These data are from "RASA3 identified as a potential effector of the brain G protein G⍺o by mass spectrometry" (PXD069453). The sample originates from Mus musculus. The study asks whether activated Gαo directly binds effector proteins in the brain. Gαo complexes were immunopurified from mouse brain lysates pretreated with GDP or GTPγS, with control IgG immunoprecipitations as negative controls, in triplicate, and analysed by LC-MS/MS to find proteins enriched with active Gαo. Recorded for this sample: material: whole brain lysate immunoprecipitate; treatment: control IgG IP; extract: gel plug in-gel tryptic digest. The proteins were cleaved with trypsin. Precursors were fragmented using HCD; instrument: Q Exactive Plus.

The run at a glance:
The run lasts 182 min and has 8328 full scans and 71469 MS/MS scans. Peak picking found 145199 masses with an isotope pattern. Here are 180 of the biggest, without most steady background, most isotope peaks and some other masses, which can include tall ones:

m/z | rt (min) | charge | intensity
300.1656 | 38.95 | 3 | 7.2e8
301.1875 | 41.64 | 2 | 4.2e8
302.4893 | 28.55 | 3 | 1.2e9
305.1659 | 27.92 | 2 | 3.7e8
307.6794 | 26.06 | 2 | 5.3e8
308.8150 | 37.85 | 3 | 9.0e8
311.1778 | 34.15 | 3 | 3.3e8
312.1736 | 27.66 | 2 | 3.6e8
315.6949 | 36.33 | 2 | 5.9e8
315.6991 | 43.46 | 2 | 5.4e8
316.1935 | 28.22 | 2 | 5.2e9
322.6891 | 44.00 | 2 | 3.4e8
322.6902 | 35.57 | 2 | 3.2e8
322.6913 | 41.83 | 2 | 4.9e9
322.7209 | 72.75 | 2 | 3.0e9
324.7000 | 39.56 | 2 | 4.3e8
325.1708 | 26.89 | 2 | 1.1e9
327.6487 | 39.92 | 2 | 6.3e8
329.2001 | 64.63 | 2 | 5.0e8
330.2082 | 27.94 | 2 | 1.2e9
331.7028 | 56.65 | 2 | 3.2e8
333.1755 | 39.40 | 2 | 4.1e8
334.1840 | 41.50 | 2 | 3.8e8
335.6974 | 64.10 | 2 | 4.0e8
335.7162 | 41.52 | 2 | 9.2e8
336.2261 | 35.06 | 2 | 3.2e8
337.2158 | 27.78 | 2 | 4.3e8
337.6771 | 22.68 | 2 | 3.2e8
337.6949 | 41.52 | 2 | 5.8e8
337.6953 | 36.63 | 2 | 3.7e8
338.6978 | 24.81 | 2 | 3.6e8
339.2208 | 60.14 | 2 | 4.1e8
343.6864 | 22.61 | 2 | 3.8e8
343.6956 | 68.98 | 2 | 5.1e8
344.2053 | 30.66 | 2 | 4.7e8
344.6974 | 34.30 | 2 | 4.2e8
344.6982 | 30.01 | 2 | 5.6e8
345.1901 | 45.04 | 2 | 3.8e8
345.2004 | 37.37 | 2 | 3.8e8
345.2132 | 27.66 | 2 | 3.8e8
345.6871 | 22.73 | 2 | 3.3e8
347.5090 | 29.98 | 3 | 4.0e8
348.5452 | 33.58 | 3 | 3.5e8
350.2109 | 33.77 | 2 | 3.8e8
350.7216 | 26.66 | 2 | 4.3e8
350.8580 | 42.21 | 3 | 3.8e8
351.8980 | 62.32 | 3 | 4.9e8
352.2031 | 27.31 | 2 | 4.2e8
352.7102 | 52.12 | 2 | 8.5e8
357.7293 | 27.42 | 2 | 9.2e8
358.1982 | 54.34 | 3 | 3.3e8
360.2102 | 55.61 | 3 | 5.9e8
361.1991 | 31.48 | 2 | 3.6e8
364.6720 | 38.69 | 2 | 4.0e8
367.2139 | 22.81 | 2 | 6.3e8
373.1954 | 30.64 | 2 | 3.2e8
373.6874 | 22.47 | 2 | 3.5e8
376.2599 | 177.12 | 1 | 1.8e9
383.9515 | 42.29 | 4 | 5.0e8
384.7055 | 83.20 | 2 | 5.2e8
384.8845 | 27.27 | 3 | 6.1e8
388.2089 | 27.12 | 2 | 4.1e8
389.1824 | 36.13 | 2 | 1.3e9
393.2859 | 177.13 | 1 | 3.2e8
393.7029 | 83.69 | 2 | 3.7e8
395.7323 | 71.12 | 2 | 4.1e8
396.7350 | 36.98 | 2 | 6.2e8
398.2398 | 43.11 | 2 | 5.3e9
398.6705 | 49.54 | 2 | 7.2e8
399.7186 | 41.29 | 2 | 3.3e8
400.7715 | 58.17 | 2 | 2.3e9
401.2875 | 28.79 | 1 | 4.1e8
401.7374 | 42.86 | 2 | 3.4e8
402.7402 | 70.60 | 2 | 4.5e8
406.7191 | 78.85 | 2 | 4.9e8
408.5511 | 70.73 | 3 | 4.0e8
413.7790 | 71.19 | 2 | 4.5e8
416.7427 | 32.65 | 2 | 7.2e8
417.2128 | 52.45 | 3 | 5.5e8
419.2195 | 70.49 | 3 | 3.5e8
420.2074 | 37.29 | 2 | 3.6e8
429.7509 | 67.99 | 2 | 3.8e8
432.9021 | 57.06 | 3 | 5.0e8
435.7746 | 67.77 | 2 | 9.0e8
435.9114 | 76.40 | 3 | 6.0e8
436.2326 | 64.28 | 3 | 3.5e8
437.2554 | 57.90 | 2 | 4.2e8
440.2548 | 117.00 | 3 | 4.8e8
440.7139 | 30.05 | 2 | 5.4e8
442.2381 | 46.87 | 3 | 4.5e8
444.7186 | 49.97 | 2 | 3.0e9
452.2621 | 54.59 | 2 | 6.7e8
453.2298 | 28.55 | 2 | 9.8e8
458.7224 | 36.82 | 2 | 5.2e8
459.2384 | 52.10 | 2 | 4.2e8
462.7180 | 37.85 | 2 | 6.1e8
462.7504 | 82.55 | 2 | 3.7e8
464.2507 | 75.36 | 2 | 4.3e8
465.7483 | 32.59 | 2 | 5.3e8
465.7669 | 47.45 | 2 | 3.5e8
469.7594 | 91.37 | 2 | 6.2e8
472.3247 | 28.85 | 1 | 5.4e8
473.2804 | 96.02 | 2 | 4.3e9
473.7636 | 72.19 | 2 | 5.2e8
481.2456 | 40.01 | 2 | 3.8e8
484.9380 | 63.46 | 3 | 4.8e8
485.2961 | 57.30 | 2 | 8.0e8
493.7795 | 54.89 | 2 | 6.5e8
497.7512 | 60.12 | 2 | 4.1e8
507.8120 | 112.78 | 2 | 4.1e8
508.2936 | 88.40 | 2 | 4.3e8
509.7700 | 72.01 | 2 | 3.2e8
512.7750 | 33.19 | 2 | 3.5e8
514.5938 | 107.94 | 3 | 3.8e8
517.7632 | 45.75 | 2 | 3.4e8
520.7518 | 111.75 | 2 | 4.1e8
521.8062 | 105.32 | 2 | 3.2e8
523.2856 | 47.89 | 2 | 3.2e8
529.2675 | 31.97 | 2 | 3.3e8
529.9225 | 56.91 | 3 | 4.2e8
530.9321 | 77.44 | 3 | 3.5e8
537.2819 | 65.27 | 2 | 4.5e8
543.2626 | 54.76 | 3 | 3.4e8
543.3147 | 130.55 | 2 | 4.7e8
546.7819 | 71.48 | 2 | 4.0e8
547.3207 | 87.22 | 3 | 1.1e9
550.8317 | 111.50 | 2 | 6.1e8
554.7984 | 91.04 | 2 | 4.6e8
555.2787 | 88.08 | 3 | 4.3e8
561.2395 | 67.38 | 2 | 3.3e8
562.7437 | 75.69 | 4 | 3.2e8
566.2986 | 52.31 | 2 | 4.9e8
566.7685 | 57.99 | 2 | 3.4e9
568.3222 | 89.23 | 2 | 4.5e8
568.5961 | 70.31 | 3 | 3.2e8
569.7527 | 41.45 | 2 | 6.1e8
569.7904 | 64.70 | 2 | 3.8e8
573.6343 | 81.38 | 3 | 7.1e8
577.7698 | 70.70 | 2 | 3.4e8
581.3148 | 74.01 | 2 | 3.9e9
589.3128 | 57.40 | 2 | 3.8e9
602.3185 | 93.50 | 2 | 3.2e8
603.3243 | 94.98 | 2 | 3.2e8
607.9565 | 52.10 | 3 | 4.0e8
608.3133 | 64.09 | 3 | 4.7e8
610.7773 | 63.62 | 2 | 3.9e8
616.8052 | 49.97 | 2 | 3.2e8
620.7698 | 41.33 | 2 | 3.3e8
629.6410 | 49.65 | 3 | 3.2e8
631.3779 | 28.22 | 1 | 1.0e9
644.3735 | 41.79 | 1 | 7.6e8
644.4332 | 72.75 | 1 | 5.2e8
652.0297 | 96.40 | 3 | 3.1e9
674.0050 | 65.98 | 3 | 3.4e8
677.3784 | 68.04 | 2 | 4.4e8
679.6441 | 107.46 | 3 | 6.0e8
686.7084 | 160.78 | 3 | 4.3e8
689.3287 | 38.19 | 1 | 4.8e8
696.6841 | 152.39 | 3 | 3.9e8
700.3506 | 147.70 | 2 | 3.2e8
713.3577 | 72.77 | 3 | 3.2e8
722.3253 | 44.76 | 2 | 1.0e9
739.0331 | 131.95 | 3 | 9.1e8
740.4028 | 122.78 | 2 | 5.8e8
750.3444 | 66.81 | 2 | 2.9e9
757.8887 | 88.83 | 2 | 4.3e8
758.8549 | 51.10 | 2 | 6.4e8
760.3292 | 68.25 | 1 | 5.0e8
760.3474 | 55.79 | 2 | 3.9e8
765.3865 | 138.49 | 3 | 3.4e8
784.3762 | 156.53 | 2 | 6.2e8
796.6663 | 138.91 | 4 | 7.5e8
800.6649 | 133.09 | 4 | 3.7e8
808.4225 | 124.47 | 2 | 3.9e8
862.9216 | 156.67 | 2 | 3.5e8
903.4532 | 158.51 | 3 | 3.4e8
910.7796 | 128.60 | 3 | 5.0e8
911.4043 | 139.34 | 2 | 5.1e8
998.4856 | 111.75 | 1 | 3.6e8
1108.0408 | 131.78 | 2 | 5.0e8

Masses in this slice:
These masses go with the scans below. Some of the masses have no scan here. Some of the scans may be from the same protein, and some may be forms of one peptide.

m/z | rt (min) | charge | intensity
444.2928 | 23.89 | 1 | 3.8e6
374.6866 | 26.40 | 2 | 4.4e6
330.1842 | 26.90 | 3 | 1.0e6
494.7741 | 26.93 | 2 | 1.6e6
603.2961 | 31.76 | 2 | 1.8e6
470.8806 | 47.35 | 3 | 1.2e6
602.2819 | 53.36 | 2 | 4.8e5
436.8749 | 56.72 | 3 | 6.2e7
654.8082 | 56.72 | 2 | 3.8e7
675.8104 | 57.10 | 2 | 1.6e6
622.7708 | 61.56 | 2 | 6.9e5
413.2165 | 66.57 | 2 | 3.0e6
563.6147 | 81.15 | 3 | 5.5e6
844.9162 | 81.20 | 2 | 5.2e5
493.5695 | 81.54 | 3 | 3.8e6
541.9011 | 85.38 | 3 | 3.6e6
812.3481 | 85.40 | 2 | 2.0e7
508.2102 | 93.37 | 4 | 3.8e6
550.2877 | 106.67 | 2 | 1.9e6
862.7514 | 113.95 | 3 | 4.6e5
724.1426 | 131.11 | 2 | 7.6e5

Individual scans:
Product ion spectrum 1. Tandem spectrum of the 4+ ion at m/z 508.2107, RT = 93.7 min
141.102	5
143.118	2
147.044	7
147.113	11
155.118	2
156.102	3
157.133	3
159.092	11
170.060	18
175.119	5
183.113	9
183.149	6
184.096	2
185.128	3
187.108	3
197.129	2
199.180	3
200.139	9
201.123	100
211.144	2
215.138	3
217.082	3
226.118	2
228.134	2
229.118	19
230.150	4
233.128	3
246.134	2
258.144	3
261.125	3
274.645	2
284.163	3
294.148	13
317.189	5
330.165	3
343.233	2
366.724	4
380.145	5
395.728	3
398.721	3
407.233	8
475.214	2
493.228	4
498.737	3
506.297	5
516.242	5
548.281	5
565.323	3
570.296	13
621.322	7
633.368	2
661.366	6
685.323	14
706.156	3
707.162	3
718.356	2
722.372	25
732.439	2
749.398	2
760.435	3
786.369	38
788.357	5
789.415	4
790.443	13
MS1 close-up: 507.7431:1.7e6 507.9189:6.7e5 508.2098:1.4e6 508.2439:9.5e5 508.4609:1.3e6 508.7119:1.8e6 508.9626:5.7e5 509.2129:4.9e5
Marked peaks: nothing assigned
Sequences that fit: none found

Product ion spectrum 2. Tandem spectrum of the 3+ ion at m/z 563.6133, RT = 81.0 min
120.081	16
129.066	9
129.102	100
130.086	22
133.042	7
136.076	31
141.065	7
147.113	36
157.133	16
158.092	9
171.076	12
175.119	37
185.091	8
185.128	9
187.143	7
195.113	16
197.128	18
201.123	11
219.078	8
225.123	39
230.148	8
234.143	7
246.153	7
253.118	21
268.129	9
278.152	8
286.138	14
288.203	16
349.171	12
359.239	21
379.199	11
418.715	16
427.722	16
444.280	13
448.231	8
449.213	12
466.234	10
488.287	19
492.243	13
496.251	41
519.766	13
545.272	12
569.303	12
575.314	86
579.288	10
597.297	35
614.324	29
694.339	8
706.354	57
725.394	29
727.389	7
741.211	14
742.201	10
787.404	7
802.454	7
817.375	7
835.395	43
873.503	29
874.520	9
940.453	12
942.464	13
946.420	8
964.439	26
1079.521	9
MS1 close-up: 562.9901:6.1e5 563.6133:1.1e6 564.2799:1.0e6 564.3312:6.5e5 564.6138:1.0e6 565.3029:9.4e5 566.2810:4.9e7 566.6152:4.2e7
Marked peaks: LA-CO internal (157.133), y1-NH3+ (158.092), y1+ (175.119), LA internal (185.128), a2+ (197.128), MS internal (219.078), b2+ (225.123), TK internal (230.148), y2+ (246.153), y3+ (359.239), b7-H2O++ (418.715), b7++ (427.722), y4+ (488.287), b8++ (492.243), b4+ (496.251), a5+ (569.303), y5+ (575.314), b5-H2O+ (579.288), b5+ (597.297), y6+ (706.354), b6+ (725.394), y7+ (835.395), y8-H2O+ (946.420), y8+ (964.439)
Sequences that fit: {"[Gln->pyro-Glu]-QLRDTKEEMSELAR": "99%"}

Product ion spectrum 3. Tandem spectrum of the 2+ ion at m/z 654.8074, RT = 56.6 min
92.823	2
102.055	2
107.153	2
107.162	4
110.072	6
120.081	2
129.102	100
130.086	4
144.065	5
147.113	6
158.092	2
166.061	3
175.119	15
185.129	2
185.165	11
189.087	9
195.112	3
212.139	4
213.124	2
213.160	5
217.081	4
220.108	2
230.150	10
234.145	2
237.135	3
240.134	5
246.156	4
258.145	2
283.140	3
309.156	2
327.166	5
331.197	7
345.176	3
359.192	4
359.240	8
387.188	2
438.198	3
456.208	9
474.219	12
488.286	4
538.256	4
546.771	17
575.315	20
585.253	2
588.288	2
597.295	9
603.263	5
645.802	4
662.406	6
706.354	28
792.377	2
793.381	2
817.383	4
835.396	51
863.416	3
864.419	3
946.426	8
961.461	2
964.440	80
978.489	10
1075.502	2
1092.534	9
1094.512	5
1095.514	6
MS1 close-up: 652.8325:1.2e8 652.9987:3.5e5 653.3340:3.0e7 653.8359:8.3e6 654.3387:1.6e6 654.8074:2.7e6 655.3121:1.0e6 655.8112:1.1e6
Against scan 2, this peptide measures about 380.22 Da lighter. Recurring here: that scan's y1+, y2+, y3+, y4+, y5+, y6+, y7+ and y8+. Shifted by that mass: that scan's b5+ to 217.081 (b2+ here), b6+ to 345.176 (b3+ here).
Marked peaks: imm. E (102.055), y1-NH3+ (158.092), y1+ (175.119), LA internal (185.129), a2+ (189.087), TK-H2O internal (212.139), b2+ (217.081), TK internal (230.150), KE-H2O internal (240.134), y2+ (246.156), KE internal (258.145), b3-H2O+ (327.166), b3+ (345.176), TKE internal (359.192), y3+ (359.240), KEE internal (387.188), b4-H2O+ (456.208), b4+ (474.219), y4+ (488.286), y9-NH3++ (538.256), y9++ (546.771), y5+ (575.315), b5-H2O+ (585.253), y10-H2O++ (588.288), y10++ (597.295), b5+ (603.263), parent-H2O++ (645.802), y6+ (706.354), y7-H2O+ (817.383), y7+ (835.396), y8-H2O+ (946.426), y8+ (964.440), y9-NH3+ (1075.502), y9+ (1092.534)
Sequences that fit: {"DTKEEMSELAR": "99%"}

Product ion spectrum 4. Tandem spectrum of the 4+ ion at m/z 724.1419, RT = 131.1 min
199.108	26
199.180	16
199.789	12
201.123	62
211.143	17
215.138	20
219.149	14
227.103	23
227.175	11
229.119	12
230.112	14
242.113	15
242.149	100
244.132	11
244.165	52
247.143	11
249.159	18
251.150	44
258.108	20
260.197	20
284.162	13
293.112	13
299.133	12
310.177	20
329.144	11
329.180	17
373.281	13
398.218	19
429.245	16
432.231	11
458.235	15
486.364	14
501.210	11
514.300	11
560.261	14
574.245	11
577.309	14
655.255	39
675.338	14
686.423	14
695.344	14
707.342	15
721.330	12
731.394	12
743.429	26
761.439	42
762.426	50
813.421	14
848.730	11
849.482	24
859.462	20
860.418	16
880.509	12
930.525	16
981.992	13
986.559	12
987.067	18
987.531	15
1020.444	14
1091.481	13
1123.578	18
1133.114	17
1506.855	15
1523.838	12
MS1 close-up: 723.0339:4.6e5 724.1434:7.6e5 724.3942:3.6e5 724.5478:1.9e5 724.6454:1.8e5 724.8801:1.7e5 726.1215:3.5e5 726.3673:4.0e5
Marked peaks: b3+ (242.149), y2+ (260.197), b4+ (329.180), y3+ (373.281), y4+ (486.364), y14++ (761.439), b19-H2O++ (981.992), y18++ (986.559), y18++ iso1 (987.067)
Sequences that fit: {"GALSTAQEYLVTHPSGRDPDTPILIIK with an M+1 precursor": "90%"}

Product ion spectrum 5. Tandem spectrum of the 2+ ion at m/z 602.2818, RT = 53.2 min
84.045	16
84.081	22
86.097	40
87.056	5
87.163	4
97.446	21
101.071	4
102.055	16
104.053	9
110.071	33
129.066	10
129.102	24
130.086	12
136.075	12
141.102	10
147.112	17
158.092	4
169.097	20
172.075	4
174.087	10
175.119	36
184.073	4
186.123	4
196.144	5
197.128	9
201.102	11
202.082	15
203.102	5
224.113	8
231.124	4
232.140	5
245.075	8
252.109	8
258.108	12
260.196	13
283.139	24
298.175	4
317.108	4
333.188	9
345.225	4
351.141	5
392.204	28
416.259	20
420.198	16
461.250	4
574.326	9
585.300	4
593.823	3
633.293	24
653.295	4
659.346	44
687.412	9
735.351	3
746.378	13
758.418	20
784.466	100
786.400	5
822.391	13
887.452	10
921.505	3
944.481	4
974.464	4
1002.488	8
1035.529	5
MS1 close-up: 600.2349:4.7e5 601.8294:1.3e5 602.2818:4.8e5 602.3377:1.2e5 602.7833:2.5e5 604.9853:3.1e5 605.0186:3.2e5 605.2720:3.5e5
Marked peaks: imm. E-H2O (84.045), imm. L/I (86.097), a1+ (87.056), imm. E (102.055), y1-NH3+ (158.092), a2+ (174.087), y1+ (175.119), b2-H2O+ (184.073), b2+ (202.082), y2+ (232.140), GEA internal (258.108), b3+ (317.108), y3+ (345.225), y4+ (416.259), y6-NH3+ (585.300), y7+ (659.346), y8+ (758.418), y9+ (887.452), y10+ (1002.488)
Sequences that fit: {"NSDEVGGEALGR": "99%"}

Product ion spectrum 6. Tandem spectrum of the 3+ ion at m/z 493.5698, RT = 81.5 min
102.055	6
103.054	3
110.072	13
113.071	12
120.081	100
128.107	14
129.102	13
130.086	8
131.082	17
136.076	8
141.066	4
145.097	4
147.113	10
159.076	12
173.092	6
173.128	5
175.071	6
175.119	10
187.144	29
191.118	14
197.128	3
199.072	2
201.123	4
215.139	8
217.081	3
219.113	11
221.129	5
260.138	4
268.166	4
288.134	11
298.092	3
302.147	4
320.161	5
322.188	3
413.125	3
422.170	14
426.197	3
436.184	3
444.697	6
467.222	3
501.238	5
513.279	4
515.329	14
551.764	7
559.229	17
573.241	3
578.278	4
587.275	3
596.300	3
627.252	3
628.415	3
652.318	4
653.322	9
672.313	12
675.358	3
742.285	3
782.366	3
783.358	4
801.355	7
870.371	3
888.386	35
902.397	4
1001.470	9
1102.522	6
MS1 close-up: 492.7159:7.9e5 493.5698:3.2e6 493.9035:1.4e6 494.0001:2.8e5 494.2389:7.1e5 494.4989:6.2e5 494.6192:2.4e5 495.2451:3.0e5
Marked peaks: nothing assigned
Sequences that fit: unassigned

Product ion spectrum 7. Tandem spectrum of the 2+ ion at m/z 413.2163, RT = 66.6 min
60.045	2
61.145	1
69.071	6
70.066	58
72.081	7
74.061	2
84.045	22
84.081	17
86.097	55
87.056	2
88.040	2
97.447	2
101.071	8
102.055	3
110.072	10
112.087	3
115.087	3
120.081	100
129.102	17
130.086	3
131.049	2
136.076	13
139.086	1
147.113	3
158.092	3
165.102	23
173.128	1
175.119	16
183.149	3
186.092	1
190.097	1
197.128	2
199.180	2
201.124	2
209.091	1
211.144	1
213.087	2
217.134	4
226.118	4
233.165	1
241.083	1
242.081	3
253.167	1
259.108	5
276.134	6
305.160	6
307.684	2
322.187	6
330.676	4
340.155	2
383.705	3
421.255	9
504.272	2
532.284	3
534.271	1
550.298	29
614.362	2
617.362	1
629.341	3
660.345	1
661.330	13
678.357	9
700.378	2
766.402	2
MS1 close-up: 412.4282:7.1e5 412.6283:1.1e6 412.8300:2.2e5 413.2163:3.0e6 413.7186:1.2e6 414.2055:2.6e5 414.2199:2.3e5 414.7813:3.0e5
Marked peaks: nothing assigned
Sequences that fit: none found

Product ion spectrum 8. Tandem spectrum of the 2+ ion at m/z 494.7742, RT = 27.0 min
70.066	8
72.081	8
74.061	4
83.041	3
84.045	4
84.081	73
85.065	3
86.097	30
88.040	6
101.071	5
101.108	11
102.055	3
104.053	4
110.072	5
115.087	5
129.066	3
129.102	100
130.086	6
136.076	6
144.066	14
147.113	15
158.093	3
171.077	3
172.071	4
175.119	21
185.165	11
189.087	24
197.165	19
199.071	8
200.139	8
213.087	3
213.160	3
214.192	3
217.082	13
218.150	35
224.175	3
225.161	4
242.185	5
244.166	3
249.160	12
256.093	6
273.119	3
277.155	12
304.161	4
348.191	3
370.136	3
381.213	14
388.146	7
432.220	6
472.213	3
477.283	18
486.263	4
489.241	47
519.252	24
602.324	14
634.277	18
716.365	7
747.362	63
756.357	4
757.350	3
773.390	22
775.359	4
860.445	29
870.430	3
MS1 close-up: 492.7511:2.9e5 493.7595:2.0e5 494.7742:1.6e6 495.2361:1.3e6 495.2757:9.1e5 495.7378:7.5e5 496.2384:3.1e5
Marked peaks: imm. E-H2O (84.045), imm. K-NH3 (84.081), imm. L/I (86.097), imm. D (88.040), imm. Q (101.071), a1+ (101.108), imm. E (102.055), y1-NH3+ (158.093), y1+ (175.119), a2+ (214.192), b2-H2O+ (224.175), b2-NH3+ (225.161), b2+ (242.185), y2+ (304.161), y3+ (432.220), parent-NH3++ (486.263), y4+ (519.252), y5+ (634.277), y6+ (747.362), y7+ (860.445)
Sequences that fit: {"KILDSQER": "99%"}
Probable second peptide in the scan: DTGNIGQER/2 at m/z 495.24, with b2+ (217.082), b4+ (388.146), y4+ (489.241), y5+ (602.324), y6+ (716.365), y7+ (773.390)

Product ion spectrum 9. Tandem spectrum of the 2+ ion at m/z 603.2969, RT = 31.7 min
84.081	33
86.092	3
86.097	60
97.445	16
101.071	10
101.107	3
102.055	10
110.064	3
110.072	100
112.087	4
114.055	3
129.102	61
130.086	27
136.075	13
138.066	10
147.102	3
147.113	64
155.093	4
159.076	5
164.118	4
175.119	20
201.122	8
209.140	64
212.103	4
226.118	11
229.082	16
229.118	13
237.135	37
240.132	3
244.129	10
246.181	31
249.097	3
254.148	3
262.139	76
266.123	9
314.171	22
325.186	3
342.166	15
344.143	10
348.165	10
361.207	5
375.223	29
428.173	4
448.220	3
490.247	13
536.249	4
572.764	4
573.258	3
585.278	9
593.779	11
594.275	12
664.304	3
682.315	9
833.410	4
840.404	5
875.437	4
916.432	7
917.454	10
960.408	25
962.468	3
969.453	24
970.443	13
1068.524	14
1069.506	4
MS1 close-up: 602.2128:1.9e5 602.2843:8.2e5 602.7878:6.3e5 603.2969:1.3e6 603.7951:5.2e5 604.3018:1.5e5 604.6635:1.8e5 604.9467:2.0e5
Marked peaks: imm. K-NH3 (84.081), imm. K (101.107), imm. E (102.055), imm. H (110.072), y1-H2O+ (129.102), y1-NH3+ (130.086), imm. Y (136.075), y1+ (147.113), VE-CO internal (201.122), a2+ (209.140), VE internal (229.118), b2+ (237.135), y2+ (246.181), b3-H2O+ (348.165), y3+ (361.207), b6-H2O+ (664.304), b6+ (682.315), y7+ (840.404), b8+ (960.408), y8+ (969.453), y9+ (1068.524)
Sequences that fit: {"HVETNTYDVK": "90%"}

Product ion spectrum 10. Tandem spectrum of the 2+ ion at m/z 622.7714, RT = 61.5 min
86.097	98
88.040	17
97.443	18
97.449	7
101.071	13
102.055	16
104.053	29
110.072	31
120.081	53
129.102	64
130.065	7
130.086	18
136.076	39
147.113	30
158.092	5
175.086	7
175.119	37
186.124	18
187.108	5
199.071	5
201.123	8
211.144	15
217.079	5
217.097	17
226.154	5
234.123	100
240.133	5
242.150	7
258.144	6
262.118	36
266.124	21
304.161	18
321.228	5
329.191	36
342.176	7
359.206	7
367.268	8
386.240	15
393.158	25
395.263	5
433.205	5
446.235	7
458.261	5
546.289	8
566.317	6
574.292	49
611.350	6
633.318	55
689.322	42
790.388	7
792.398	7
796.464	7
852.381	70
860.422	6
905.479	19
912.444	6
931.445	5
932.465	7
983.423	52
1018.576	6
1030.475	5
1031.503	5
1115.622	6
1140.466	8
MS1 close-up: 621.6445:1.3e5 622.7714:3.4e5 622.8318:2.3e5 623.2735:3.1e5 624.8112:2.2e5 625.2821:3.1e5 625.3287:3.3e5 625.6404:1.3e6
Marked peaks: imm. D (88.040), imm. Q (101.071), imm. M (104.053), imm. F (120.081), imm. Y (136.076), y1-NH3+ (158.092), y1+ (175.119), a2+ (234.123), b2+ (262.118), y3-NH3+ (342.176), y3+ (359.206), b3+ (393.158), y4+ (446.235), y5+ (574.292), y6+ (689.322), y7+ (852.381), y8+ (983.423)
Sequences that fit: {"NFMYDQSPSR": "99%"}

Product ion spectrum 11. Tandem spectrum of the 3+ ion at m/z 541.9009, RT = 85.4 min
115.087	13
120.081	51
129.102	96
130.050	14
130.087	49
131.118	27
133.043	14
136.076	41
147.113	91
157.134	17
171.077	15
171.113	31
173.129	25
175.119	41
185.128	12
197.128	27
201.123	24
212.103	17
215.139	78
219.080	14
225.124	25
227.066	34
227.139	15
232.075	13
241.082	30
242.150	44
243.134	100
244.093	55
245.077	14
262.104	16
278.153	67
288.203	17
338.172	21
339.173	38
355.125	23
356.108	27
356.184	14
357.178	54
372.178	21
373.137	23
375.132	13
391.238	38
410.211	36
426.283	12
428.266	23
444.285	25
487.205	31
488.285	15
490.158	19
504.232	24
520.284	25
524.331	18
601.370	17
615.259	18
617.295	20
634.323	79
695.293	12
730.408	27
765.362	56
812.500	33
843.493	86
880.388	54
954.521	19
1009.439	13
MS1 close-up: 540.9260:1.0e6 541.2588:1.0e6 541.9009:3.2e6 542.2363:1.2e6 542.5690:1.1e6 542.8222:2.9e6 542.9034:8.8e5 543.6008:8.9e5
Marked peaks: y1-H2O+ (129.102), y1-NH3+ (130.087), y1+ (147.113), a2+ (215.139), b2-H2O+ (225.124), b2+ (243.134), y2+ (278.153), EDQ-H2O internal (355.125), NEL internal (357.178), b3+ (372.178), EDQ internal (373.137), MNE internal (375.132), y3+ (391.238), b4+ (487.205), EDMN internal (490.158), y4+ (520.284), b5+ (615.259), y5-NH3+ (617.295), y5+ (634.323), y6+ (765.362), y7+ (880.388), y8+ (1009.439)
Sequences that fit: {"LEEDQEDMNELMK": "99%"}

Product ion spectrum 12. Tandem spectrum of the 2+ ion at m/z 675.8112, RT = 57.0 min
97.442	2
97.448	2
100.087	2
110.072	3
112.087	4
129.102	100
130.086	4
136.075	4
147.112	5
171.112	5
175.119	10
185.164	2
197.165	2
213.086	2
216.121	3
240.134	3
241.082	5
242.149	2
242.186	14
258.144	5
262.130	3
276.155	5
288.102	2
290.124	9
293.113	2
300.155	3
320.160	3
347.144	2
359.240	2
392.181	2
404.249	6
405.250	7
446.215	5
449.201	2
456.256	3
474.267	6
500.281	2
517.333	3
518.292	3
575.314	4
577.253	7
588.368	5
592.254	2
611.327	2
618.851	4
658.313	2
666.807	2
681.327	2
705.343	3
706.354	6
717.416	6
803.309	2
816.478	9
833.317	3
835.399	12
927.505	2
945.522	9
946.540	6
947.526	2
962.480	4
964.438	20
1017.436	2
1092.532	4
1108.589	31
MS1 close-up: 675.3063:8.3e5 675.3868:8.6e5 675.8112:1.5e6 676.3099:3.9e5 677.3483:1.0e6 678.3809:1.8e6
Against scan 3, the neutral mass is about 42.01 Da heavier. Recurring here: scan 3's y1+, y3+, y5+, y6+, y7+, y8+ and y9+.
Marked peaks: imm. R-NH3 (112.087), y1+ (175.119), b2-H2O+ (241.082), y3+ (359.240), y5+ (575.314), parent-H2O++ (666.807), y6+ (706.354), y7+ (835.399), y8+ (964.438), y9+ (1092.532)
Sequences that fit: {"[Acetyl]-DTKEEMSELAR": "75%"}

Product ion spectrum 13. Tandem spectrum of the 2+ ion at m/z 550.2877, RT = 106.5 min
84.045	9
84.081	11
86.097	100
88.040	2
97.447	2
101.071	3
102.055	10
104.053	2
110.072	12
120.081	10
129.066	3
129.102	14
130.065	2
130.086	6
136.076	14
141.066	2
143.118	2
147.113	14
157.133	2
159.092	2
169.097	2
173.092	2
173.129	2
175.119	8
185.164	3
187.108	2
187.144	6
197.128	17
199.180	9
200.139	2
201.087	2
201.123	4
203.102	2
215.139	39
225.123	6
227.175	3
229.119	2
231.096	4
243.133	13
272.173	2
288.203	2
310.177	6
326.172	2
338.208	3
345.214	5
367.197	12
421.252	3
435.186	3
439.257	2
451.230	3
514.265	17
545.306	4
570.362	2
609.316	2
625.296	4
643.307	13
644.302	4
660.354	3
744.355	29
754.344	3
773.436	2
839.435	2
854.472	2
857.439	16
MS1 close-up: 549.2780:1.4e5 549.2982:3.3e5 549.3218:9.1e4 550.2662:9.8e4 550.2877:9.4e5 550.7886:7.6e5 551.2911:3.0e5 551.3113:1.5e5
Marked peaks: imm. E-H2O (84.045), imm. K-NH3 (84.081), imm. L/I (86.097), a1+ (102.055), imm. F (120.081), y1-H2O+ (129.102), y1-NH3+ (130.086), imm. Y (136.076), y1+ (147.113), LL-CO internal (199.180), TE-CO internal (203.102), a2+ (215.139), b2-H2O+ (225.123), LL internal (227.175), TE internal (231.096), b2+ (243.133), y2+ (310.177), b3-H2O+ (338.208), y3+ (367.197), TEFG internal (435.186), b4-H2O+ (439.257), y4+ (514.265), y5-H2O+ (625.296), y5+ (643.307), y6+ (744.355), y7-H2O+ (839.435), y7+ (857.439)
Sequences that fit: {"ELLTEFGYK": "99%"}

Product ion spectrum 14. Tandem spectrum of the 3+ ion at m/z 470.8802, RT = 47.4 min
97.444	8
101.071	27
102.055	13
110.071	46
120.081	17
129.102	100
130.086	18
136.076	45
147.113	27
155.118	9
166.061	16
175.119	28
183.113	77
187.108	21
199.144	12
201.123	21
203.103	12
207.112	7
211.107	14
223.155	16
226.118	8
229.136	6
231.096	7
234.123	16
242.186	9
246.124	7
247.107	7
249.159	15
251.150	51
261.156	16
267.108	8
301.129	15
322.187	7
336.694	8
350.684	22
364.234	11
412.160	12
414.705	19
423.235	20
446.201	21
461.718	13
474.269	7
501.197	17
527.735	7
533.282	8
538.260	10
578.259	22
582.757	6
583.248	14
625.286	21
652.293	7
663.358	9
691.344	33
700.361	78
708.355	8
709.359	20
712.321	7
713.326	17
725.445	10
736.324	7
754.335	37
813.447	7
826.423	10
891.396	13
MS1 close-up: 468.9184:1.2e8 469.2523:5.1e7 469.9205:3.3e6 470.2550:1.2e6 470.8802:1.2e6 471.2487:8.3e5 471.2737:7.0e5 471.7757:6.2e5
Marked peaks: imm. Q (101.071), a1+ (102.055), imm. H (110.071), imm. F (120.081), imm. Y (136.076), y1+ (175.119), a2+ (201.123), b2-H2O+ (211.107), y2+ (322.187), y3+ (423.235), y7++ (446.201), y8++ (527.735), y4+ (538.260), y9-H2O++ (582.757), y9-NH3++ (583.248), y6-H2O+ (736.324), y6+ (754.335), y7+ (891.396)
Sequences that fit: {"EVQYHESDTFR": "99%"}

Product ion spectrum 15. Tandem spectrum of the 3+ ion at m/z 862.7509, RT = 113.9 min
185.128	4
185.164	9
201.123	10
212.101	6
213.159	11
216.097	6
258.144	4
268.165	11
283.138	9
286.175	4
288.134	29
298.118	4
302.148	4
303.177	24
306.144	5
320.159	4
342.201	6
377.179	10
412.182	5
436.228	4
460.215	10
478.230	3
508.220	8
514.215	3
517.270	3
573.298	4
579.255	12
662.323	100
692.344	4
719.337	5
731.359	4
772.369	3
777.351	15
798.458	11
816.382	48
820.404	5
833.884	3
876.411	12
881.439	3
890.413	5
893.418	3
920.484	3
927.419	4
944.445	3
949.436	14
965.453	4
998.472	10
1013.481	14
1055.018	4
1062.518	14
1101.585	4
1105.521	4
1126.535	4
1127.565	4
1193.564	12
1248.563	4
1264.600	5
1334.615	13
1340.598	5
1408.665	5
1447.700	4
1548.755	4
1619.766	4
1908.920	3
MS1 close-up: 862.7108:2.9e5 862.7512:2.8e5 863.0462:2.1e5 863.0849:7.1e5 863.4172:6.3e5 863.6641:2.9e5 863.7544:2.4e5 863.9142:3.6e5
Marked peaks: nothing assigned
Sequences that fit: unidentified

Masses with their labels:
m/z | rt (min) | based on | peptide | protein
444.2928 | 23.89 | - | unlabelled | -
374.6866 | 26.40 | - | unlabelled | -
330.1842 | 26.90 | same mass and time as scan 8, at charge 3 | KILDSQER | Rgs7 (or a close relative)
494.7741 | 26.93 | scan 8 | KILDSQER | Rgs7 (or a close relative)
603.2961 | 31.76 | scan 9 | HVETNTYDVK | Avil
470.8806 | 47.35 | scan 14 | EVQYHESDTFR | Avil
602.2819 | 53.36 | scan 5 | NSDEVGGEALGR | Hbb-b1 (or a close relative)
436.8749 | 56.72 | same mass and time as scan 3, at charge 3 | DTKEEMSELAR | Myo18a
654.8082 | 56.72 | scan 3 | DTKEEMSELAR | Myo18a
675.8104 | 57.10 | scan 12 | [Acetyl]-DTKEEMSELAR (uncertain) | Myo18a, if the peptide is right
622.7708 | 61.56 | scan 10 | NFMYDQSPSR | Nde1
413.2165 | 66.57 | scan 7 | unlabelled | -
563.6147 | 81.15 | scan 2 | [Gln->pyro-Glu]-QLRDTKEEMSELAR | Myo18a
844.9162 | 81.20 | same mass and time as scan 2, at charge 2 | [Gln->pyro-Glu]-QLRDTKEEMSELAR | Myo18a
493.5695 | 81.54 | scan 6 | unlabelled | -
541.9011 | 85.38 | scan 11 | LEEDQEDMNELMK | Myo18a
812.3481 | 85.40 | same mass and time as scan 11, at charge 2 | LEEDQEDMNELMK | Myo18a
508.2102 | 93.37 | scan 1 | unlabelled | -
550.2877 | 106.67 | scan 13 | ELLTEFGYK | Tufm
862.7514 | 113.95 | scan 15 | unlabelled | -
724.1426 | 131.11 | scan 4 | GALSTAQEYLVTHPSGRDPDTPILIIK with an M+1 precursor | Avil

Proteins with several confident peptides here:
- Scans 2, 3 and 11: 3 peptides of Unconventional myosin-XVIIIa (Myo18a, Q9JMH9). These scans cover residues 1744-1756 and 1875-1888 of its 2050 residues. Scan 12 may belong here too.
- Scans 4, 9 and 14: 3 peptides of Advillin (Avil, O88398). These scans cover residues 95-105, 125-134 and 670-696 of its 819 residues.